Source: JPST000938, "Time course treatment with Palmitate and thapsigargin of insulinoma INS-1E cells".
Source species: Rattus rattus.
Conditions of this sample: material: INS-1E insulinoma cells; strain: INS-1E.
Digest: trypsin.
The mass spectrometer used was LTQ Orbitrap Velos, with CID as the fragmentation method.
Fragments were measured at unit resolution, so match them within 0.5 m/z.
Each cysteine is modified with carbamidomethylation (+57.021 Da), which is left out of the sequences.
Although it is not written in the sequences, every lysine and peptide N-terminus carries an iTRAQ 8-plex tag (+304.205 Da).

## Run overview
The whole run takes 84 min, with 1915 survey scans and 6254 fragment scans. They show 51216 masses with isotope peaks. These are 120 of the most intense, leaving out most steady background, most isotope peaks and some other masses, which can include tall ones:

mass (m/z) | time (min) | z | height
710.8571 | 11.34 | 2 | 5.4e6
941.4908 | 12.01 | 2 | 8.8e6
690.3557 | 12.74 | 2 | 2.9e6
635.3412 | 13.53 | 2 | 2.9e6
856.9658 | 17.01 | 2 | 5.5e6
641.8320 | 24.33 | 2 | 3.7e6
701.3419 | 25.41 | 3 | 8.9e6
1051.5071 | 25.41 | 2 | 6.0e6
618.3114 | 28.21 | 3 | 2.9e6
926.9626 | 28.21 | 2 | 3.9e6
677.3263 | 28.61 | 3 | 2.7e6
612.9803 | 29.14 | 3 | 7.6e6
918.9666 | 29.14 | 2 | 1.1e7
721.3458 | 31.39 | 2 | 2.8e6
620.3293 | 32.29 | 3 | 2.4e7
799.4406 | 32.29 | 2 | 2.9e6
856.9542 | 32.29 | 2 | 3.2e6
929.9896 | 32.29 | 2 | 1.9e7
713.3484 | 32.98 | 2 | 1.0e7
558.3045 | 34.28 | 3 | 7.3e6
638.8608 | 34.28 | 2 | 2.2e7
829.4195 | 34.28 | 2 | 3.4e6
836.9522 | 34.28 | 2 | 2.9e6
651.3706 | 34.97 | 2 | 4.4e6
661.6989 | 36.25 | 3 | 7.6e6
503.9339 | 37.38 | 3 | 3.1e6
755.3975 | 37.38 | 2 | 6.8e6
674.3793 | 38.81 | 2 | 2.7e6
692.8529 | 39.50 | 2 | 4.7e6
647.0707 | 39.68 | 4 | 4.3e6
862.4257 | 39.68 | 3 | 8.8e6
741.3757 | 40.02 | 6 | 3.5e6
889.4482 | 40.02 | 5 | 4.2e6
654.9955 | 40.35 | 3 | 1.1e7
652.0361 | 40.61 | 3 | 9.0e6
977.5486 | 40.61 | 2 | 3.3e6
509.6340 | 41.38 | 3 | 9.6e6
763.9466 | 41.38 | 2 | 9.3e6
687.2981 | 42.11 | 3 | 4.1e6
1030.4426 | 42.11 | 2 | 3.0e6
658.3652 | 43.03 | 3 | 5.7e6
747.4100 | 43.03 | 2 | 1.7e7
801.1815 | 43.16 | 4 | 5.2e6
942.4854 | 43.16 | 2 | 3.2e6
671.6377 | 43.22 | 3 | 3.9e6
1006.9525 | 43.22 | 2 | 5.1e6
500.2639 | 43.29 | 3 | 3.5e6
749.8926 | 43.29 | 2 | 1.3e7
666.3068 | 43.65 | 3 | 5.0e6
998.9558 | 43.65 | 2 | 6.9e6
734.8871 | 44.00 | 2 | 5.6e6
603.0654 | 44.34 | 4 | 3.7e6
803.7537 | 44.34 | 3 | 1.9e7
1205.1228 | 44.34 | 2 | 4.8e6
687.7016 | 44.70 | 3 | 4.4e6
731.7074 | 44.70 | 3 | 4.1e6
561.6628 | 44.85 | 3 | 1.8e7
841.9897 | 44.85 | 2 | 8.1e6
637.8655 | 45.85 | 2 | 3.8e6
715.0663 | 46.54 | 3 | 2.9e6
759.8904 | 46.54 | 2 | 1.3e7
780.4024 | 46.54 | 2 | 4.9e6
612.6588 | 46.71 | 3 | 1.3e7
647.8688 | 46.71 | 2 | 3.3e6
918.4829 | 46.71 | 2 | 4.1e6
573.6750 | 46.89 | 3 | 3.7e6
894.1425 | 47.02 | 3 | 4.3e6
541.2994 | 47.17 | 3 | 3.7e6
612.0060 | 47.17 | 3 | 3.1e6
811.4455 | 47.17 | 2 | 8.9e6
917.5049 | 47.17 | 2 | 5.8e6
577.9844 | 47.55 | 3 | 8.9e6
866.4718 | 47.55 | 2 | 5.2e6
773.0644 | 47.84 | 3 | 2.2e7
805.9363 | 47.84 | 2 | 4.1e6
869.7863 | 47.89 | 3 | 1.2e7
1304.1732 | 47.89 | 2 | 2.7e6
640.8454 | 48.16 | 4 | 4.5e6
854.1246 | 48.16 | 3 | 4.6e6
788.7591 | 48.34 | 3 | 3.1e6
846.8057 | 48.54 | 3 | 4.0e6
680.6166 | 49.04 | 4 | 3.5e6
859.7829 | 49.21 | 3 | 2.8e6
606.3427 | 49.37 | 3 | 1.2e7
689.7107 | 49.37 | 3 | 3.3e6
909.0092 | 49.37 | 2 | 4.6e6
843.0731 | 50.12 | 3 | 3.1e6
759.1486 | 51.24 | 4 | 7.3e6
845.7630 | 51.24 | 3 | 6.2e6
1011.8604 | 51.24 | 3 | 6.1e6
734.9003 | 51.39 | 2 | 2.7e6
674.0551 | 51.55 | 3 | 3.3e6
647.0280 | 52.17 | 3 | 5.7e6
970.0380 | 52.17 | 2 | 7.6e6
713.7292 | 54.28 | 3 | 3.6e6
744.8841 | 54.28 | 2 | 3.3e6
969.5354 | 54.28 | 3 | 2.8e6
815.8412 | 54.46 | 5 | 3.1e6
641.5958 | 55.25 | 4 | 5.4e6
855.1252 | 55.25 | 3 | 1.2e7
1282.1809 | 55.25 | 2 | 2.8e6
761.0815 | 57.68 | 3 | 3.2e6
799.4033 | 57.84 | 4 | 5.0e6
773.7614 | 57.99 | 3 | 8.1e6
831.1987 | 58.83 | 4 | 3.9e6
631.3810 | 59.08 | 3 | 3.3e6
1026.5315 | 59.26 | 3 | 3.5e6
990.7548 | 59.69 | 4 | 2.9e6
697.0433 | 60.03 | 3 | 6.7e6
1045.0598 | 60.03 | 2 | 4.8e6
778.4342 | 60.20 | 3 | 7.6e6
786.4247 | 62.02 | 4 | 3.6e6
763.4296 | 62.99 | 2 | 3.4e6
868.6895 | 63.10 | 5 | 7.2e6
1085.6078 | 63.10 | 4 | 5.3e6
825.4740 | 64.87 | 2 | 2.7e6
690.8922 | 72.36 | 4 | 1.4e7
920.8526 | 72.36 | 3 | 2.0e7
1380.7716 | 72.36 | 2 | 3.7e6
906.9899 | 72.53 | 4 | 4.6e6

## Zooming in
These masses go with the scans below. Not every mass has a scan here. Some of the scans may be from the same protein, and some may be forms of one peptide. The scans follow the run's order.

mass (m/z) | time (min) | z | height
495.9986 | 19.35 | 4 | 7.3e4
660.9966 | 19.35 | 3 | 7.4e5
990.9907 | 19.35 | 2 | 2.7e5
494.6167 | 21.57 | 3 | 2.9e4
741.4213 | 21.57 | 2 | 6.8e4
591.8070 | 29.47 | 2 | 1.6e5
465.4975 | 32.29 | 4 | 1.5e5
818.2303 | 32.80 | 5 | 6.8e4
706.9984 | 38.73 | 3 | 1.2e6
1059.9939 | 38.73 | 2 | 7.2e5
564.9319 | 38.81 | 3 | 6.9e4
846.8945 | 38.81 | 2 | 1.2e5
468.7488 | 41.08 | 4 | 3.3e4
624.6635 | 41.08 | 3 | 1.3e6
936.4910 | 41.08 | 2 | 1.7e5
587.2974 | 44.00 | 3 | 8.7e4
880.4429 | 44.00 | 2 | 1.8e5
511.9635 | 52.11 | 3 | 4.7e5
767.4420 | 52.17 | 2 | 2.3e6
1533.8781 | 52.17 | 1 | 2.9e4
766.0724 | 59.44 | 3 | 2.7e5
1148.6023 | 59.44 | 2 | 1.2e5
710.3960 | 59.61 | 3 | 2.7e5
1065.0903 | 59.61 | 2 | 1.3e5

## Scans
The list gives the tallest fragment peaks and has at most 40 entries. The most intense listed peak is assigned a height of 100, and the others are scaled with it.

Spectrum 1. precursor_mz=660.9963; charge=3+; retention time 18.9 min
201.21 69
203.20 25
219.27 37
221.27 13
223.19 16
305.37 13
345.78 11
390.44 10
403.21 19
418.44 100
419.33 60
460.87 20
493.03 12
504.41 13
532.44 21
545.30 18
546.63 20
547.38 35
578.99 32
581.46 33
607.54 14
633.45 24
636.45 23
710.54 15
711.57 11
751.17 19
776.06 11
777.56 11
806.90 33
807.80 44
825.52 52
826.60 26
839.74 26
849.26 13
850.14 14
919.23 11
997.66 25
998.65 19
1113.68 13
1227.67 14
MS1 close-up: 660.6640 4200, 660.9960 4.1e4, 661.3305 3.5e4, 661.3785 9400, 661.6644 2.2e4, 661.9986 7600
Top candidate: IYEDGDDDM(ox)KR (prob. 99%)
Peak identities: [(607.54, "y2"), (493.03, "y5++"), (578.99, "y7++"), (636.45, "y8++"), (418.44, "b1"), (581.46, "b2"), (710.54, "b3"), (825.52, "b4"), (997.66, "b6"), (1227.67, "b8"), (390.44, "a1"), (826.60, "b4 13C"), (998.65, "b6 13C")]

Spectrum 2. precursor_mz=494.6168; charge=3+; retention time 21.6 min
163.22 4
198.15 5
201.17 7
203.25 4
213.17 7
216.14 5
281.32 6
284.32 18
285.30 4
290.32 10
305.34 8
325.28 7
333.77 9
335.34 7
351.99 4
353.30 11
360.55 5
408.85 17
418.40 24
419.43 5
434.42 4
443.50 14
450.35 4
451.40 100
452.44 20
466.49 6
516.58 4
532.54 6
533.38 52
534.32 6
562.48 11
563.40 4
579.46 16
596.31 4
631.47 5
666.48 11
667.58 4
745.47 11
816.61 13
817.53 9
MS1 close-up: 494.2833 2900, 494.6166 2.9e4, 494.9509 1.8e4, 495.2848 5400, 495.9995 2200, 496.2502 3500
Top candidate: LDPDASQK (prob. 99%)
Peak identities: [(451.40, "y1"), (579.46, "y2"), (290.32, "y2++"), (666.48, "y3"), (333.77, "y3++"), (418.40, "b1"), (533.38, "b2"), (745.47, "b4"), (816.61, "b5"), (408.85, "b5++"), (516.58, "b7++"), (434.42, "y1-NH3"), (562.48, "y2-NH3"), (443.50, "b6-H2O++"), (419.43, "b1 13C"), (534.32, "b2 13C"), (563.40, "y2-NH3 13C"), (667.58, "y3 13C")]

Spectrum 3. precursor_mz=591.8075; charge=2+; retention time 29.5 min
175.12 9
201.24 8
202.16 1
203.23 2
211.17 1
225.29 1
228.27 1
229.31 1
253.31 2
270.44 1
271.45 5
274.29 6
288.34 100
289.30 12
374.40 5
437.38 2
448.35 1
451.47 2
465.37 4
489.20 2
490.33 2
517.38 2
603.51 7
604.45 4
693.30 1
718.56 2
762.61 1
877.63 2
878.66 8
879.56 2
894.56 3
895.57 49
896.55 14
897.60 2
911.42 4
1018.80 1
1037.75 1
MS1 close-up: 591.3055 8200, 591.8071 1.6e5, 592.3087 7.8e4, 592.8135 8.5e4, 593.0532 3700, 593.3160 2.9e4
Top candidate: CDLSDIR (prob. 98%)
Peak identities: [(175.12, "y1"), (288.34, "y2"), (603.51, "y5"), (718.56, "y6"), (465.37, "b1"), (895.57, "b5"), (437.38, "a1"), (604.45, "y5 13C"), (896.55, "b5 13C")]

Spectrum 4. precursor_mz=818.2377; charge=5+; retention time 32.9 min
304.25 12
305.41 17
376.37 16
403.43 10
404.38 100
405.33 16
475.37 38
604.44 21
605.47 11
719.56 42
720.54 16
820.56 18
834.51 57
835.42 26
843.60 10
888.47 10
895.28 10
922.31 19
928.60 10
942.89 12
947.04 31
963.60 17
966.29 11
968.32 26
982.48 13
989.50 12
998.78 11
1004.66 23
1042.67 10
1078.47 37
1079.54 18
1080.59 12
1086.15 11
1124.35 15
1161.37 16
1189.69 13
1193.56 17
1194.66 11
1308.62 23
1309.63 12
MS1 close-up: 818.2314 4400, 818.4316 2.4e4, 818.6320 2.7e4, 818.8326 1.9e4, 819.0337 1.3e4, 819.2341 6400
Top candidate: EQGVRSMNNTDIQWSAILSWGYADNILRLK (prob. 60%) / GEADAMSLDGGYLYIAGKCGLVPVLAENYK (prob. 5%) / other (prob. 35%)
The fragments do not clearly separate these candidates.
Peak identities (first sequence): [(947.04, "y5"), (982.48, "b14++"), (928.60, "y5-H2O"), (1042.67, "y6-H2O"), (1189.69, "b8-NH3")]

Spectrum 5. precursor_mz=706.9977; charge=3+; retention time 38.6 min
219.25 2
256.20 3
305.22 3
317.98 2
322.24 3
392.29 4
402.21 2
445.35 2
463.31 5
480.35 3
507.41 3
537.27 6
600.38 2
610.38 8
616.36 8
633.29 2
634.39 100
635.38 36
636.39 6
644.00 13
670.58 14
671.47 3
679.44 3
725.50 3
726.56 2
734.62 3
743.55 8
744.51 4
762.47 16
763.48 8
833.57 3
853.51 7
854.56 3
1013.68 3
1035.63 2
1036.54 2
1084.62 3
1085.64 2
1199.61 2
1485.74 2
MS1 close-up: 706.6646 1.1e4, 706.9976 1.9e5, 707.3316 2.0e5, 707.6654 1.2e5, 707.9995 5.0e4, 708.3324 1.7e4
Top candidate: SAFDQCADSAQPGGTFR (prob. 99%)
Peak identities: [(322.24, "y2"), (480.35, "y4"), (537.27, "y5"), (634.39, "y6"), (762.47, "y7"), (833.57, "y8"), (1035.63, "y10"), (392.29, "b1"), (610.38, "b3"), (725.50, "b4"), (853.51, "b5"), (1013.68, "b6"), (1084.62, "b7"), (1199.61, "b8"), (600.38, "b8++"), (644.00, "b9++"), (679.44, "b10++"), (1485.74, "b11"), (743.55, "b11++"), (305.22, "y2-NH3"), (616.36, "y6-H2O"), (445.35, "b2-H2O"), (670.58, "b10-H2O++"), (734.62, "b11-H2O++"), (635.38, "y6 13C"), (763.48, "y7 13C"), (854.56, "b5 13C"), (1085.64, "b7 13C")]

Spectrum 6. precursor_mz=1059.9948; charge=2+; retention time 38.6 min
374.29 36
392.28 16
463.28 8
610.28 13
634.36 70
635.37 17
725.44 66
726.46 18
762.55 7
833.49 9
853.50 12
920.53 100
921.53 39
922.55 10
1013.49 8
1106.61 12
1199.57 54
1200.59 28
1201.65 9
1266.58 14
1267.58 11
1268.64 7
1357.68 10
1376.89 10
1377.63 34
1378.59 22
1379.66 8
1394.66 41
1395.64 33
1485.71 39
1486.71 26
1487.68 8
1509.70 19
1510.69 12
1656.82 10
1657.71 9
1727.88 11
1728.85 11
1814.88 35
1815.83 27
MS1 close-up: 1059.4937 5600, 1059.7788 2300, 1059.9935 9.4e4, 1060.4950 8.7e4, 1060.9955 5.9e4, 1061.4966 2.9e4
Same neutral mass as scan 5, at another charge and at about the same time. Shared peaks include scan 5's b4, b5, b6, b8, b11, y6, y7 and y8.
Top candidate: SAFDQCADSAQPGGTFR (prob. 99%)
Peak identities: [(634.36, "y6"), (762.55, "y7"), (833.49, "y8"), (920.53, "y9"), (1106.61, "y11"), (1266.58, "y12"), (1394.66, "y13"), (1509.70, "y14"), (1656.82, "y15"), (1727.88, "y16"), (392.28, "b1"), (463.28, "b2"), (610.28, "b3"), (725.44, "b4"), (853.50, "b5"), (1013.49, "b6"), (1199.57, "b8"), (1357.68, "b10"), (1485.71, "b11"), (1377.63, "y13-NH3"), (635.37, "y6 13C"), (726.46, "b4 13C"), (921.53, "y9 13C"), (1200.59, "b8 13C"), (1267.58, "y12 13C"), (1378.59, "y13-NH3 13C"), (1395.64, "y13 13C"), (1486.71, "b11 13C"), (1510.69, "y14 13C"), (1657.71, "y15 13C"), (1728.85, "y16 13C")]

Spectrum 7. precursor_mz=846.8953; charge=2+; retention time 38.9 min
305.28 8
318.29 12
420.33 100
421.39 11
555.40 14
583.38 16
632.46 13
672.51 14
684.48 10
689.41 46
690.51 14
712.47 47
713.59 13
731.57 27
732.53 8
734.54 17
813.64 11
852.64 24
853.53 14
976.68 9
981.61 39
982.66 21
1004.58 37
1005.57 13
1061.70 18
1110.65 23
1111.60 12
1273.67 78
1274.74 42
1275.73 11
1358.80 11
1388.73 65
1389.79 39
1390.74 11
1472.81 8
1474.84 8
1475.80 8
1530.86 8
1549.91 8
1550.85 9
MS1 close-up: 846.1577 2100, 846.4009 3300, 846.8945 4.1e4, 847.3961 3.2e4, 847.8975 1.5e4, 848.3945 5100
Top candidate: DYEEYGPSICR (prob. 99%)
Peak identities: [(632.46, "y5"), (689.41, "y6"), (852.64, "y7"), (981.61, "y8"), (1110.65, "y9"), (1273.67, "y10"), (420.33, "b1"), (583.38, "b2"), (712.47, "b3"), (1004.58, "b5"), (1061.70, "b6"), (1358.80, "b9"), (318.29, "y2-NH3"), (672.51, "y6-NH3"), (555.40, "a2"), (684.48, "a3"), (813.64, "a4"), (421.39, "b1 13C"), (690.51, "y6 13C"), (713.59, "b3 13C"), (853.53, "y7 13C"), (982.66, "y8 13C"), (1005.57, "b5 13C"), (1111.60, "y9 13C"), (1274.74, "y10 13C")]

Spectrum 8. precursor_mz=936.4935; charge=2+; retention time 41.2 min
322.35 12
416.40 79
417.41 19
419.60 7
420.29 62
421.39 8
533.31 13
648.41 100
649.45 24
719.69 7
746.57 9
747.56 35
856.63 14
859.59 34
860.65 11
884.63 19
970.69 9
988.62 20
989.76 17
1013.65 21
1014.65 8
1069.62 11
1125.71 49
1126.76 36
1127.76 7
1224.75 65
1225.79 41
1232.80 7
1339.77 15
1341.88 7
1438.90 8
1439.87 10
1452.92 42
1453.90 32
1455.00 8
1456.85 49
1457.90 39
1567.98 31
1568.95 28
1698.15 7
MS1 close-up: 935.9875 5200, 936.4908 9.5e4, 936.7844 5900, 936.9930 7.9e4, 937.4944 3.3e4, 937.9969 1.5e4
Top candidate: DLDVHENTIDGLAR (prob. 99%)
Peak identities: [(416.40, "y4"), (859.59, "y8"), (988.62, "y9"), (1125.71, "y10"), (1224.75, "y11"), (1339.77, "y12"), (1452.92, "y13"), (420.29, "b1"), (533.31, "b2"), (648.41, "b3"), (747.56, "b4"), (884.63, "b5"), (1013.65, "b6"), (1341.88, "b9"), (1456.85, "b10"), (1698.15, "b13"), (970.69, "y9-H2O"), (1438.90, "b10-H2O"), (1439.87, "b10-NH3"), (719.69, "a4"), (856.63, "a5"), (417.41, "y4 13C"), (649.45, "b3 13C"), (860.65, "y8 13C"), (1014.65, "b6 13C"), (1126.76, "y10 13C"), (1225.79, "y11 13C"), (1453.90, "y13 13C"), (1457.90, "b10 13C")]

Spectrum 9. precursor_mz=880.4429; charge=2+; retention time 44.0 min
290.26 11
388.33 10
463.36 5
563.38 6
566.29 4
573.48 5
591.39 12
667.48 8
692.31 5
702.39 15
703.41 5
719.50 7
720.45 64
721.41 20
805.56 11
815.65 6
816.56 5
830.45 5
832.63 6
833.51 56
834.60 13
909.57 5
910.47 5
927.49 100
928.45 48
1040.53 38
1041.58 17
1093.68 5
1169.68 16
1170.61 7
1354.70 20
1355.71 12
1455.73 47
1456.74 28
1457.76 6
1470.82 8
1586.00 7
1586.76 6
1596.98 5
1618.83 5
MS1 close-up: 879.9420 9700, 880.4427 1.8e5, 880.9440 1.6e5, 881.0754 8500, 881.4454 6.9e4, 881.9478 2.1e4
Top candidate: TGQEIPYTFEDR (prob. 99%)
Peak identities: [(290.26, "y2"), (566.29, "y4"), (667.48, "y5"), (830.45, "y6"), (927.49, "y7"), (1040.53, "y8"), (1169.68, "y9"), (1354.70, "y11"), (463.36, "b2"), (591.39, "b3"), (720.45, "b4"), (833.51, "b5"), (1093.68, "b7"), (1470.82, "b10"), (1586.00, "b11"), (909.57, "y7-H2O"), (573.48, "b3-H2O"), (702.39, "b4-H2O"), (815.65, "b5-H2O"), (563.38, "a3"), (692.31, "a4"), (805.56, "a5"), (721.41, "b4 13C"), (834.60, "b5 13C"), (928.45, "y7 13C"), (1041.58, "y8 13C"), (1170.61, "y9 13C"), (1355.71, "y11 13C")]

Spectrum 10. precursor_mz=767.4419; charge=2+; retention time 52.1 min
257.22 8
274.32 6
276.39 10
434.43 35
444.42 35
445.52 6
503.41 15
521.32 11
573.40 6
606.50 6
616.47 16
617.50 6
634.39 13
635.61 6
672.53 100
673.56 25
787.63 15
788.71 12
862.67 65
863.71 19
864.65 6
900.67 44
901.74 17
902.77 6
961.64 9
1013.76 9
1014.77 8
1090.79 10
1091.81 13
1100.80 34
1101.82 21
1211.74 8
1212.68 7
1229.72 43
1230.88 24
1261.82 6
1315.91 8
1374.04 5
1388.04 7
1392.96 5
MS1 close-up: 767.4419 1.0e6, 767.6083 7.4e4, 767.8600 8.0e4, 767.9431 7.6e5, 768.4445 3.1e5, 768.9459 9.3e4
Top candidate: ESIIDVEGIVR (prob. 99%)
Peak identities: [(274.32, "y2"), (444.42, "y4"), (573.40, "y5"), (672.53, "y6"), (787.63, "y7"), (900.67, "y8"), (1013.76, "y9"), (1100.80, "y10"), (434.43, "b1"), (521.32, "b2"), (634.39, "b3"), (862.67, "b5"), (961.64, "b6"), (1090.79, "b7"), (257.22, "y2-NH3"), (503.41, "b2-H2O"), (616.47, "b3-H2O"), (606.50, "a3"), (445.52, "y4 13C"), (673.56, "y6 13C"), (863.71, "b5 13C"), (901.74, "y8 13C"), (1101.82, "y10 13C")]

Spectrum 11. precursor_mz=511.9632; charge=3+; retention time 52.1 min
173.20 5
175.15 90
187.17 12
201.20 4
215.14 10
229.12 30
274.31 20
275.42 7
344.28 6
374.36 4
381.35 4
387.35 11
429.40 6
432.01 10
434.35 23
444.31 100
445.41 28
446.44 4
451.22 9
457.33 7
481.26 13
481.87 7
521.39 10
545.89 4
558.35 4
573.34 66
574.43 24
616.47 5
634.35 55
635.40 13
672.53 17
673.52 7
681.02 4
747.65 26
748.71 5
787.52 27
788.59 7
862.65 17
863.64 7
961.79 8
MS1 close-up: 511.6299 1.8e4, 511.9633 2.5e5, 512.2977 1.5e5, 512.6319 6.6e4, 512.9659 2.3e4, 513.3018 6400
The same neutral mass as scan 10, in a different charge state and at about the same time. Shared peaks include that scan's b3, b5, b6, y2, y4, y5, y6 and y7.
Top candidate: ESIIDVEGIVR (prob. 99%)
Peak identities: [(175.15, "y1"), (274.31, "y2"), (387.35, "y3"), (444.31, "y4"), (573.34, "y5"), (672.53, "y6"), (787.52, "y7"), (451.22, "y8++"), (434.35, "b1"), (521.39, "b2"), (634.35, "b3"), (747.65, "b4"), (862.65, "b5"), (432.01, "b5++"), (961.79, "b6"), (481.26, "b6++"), (545.89, "b7++"), (616.47, "b3-H2O"), (445.41, "y4 13C"), (635.40, "b3 13C"), (673.52, "y6 13C"), (748.71, "b4 13C"), (788.59, "y7 13C"), (863.64, "b5 13C")]

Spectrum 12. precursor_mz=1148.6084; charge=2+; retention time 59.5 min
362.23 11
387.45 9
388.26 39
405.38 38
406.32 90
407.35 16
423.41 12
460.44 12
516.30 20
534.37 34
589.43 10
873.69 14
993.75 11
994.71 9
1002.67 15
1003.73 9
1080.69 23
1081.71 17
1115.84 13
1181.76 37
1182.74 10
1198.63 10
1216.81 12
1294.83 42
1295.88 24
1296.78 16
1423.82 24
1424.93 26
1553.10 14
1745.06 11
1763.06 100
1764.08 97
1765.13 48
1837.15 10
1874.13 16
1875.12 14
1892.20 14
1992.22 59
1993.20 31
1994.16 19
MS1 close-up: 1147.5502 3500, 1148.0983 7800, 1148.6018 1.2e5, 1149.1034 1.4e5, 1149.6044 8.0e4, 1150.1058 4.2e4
Top candidate: TQPLEELTSFQEEIATR (prob. 90%)
Peak identities: [(460.44, "y4"), (589.43, "y5"), (993.75, "y8"), (1080.69, "y9"), (1181.76, "y10"), (1294.83, "y11"), (1423.82, "y12"), (1763.06, "y15"), (406.32, "b1"), (534.37, "b2"), (873.69, "b5"), (1002.67, "b6"), (1115.84, "b7"), (1216.81, "b8"), (1837.15, "b13"), (1745.06, "y15-H2O"), (1874.13, "y16-NH3"), (516.30, "b2-H2O"), (407.35, "b1 13C"), (1003.73, "b6 13C"), (1081.71, "y9 13C"), (1182.74, "y10 13C"), (1295.88, "y11 13C"), (1424.93, "y12 13C"), (1764.08, "y15 13C"), (1875.12, "y16-NH3 13C")]

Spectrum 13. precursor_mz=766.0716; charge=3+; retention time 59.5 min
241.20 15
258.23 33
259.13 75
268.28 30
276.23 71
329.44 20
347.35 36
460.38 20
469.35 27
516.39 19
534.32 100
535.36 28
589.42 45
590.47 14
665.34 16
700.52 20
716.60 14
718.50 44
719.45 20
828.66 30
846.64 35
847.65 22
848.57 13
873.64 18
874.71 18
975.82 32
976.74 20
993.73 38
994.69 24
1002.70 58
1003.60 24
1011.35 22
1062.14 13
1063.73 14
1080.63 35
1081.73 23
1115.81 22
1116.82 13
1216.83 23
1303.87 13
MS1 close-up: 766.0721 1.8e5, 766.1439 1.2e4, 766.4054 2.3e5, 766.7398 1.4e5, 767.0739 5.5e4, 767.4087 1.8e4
Same neutral mass as scan 12, in a different charge state and at about the same time. The peaks in common include scan 12's b5, b6, b7, b8, y4, y5, y8 and y9.
Top candidate: TQPLEELTSFQEEIATR (prob. 99%)
Peak identities: [(276.23, "y2"), (347.35, "y3"), (460.38, "y4"), (589.42, "y5"), (718.50, "y6"), (846.64, "y7"), (993.73, "y8"), (1080.63, "y9"), (534.32, "b2"), (873.64, "b5"), (1002.70, "b6"), (1115.81, "b7"), (1216.83, "b8"), (1303.87, "b9"), (975.82, "b14++"), (1011.35, "b15++"), (700.52, "y6-H2O"), (516.39, "b2-H2O"), (716.60, "a4"), (535.36, "b2 13C"), (590.47, "y5 13C"), (719.45, "y6 13C"), (847.65, "y7 13C"), (994.69, "y8 13C"), (1003.60, "b6 13C"), (1081.73, "y9 13C"), (1116.82, "b7 13C")]

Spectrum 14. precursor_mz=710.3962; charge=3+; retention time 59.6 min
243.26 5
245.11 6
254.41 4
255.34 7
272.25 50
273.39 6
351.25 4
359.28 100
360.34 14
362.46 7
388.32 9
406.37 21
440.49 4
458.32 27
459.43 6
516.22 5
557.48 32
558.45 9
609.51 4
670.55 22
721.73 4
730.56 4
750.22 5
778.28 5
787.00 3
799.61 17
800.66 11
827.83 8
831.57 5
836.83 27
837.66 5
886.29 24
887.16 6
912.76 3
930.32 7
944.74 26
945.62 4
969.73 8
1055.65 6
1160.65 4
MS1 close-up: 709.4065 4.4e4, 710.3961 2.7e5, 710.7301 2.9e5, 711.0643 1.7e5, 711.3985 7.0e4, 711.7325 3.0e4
Top candidate: TPQEAITDGLEIVVSPR (prob. 99%)
Peak identities: [(272.25, "y2"), (359.28, "y3"), (458.32, "y4"), (557.48, "y5"), (670.55, "y6"), (799.61, "y7"), (912.76, "y8"), (969.73, "y9"), (750.22, "y14++"), (406.37, "b1"), (831.57, "b5"), (944.74, "b6"), (1160.65, "b8"), (609.51, "b9++"), (730.56, "b11++"), (787.00, "b12++"), (836.83, "b13++"), (886.29, "b14++"), (255.34, "y2-NH3"), (360.34, "y3 13C"), (459.43, "y4 13C"), (558.45, "y5 13C"), (800.66, "y7 13C"), (945.62, "b6 13C")]

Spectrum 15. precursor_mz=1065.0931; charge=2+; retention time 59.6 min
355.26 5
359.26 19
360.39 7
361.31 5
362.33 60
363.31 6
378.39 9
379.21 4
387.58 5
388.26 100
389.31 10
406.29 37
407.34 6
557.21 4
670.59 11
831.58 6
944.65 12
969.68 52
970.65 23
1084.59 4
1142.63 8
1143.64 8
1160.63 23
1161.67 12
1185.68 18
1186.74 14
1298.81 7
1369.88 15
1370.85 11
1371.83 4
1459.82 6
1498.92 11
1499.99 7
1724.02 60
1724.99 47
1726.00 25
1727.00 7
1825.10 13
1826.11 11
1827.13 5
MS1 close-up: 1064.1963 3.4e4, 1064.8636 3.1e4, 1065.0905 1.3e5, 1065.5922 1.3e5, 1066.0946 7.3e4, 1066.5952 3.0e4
Same neutral mass as scan 14, at another charge and at about the same time. The peaks in common include scan 14's b1, b5, b6, b8, y3, y6 and y9.
Top candidate: TPQEAITDGLEIVVSPR (prob. 99%)
Peak identities: [(359.26, "y3"), (670.59, "y6"), (969.68, "y9"), (1084.59, "y10"), (1185.68, "y11"), (1298.81, "y12"), (1369.88, "y13"), (1498.92, "y14"), (1724.02, "y16"), (406.29, "b1"), (831.58, "b5"), (944.65, "b6"), (1160.63, "b8"), (1459.82, "b11"), (1142.63, "b8-H2O"), (1143.64, "b8-NH3"), (378.39, "a1"), (407.34, "b1 13C"), (970.65, "y9 13C"), (1161.67, "b8 13C"), (1186.74, "y11 13C"), (1370.85, "y13 13C"), (1499.99, "y14 13C"), (1724.99, "y16 13C")]

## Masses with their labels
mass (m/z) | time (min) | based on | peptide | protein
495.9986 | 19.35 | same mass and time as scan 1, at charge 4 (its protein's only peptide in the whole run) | IYEDGDDDM(ox)KR | Cacybp (rests on one peptide)
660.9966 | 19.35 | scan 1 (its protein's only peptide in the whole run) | IYEDGDDDM(ox)KR | Cacybp (rests on one peptide)
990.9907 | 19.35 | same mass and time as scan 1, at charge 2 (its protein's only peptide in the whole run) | IYEDGDDDM(ox)KR | Cacybp (rests on one peptide)
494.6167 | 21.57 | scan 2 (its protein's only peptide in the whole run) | LDPDASQK | Treacher Collins Franceschetti syndrome 1, homolog (Predicted), isoform CRA_a (A6IXE0) (rests on one peptide)
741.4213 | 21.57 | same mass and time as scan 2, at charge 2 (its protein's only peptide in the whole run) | LDPDASQK | Treacher Collins Franceschetti syndrome 1, homolog (Predicted), isoform CRA_a (A6IXE0) (rests on one peptide)
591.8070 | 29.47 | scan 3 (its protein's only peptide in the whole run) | CDLSDIR | Rab31 (rests on one peptide)
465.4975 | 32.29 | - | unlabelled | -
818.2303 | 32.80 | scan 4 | EQGVRSMNNTDIQWSAILSWGYADNILRLK (uncertain) | -
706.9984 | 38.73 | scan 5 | SAFDQCADSAQPGGTFR | Ube3c
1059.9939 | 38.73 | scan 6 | SAFDQCADSAQPGGTFR | Ube3c
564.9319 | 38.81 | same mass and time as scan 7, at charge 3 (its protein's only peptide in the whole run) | DYEEYGPSICR | Actr3b (rests on one peptide)
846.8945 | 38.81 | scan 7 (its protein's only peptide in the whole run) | DYEEYGPSICR | Actr3b (rests on one peptide)
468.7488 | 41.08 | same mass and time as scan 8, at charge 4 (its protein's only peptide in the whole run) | DLDVHENTIDGLAR | Spint2 (rests on one peptide)
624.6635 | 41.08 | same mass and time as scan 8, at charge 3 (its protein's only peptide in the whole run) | DLDVHENTIDGLAR | Spint2 (rests on one peptide)
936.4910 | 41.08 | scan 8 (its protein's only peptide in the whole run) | DLDVHENTIDGLAR | Spint2 (rests on one peptide)
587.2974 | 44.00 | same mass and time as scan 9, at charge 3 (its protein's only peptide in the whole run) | TGQEIPYTFEDR | Shmt2 (rests on one peptide)
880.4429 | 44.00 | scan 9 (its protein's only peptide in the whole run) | TGQEIPYTFEDR | Shmt2 (rests on one peptide)
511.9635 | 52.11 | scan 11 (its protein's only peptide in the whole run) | ESIIDVEGIVR | Dars1 (rests on one peptide)
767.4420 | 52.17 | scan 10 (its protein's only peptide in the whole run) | ESIIDVEGIVR | Dars1 (rests on one peptide)
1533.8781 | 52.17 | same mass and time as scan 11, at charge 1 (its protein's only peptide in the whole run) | ESIIDVEGIVR | Dars1 (rests on one peptide)
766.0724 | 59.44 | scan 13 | TQPLEELTSFQEEIATR | Mki67
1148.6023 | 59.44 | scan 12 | TQPLEELTSFQEEIATR | Mki67
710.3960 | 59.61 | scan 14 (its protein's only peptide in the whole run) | TPQEAITDGLEIVVSPR | Rnf2 (rests on one peptide)
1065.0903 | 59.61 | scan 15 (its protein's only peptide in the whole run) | TPQEAITDGLEIVVSPR | Rnf2 (rests on one peptide)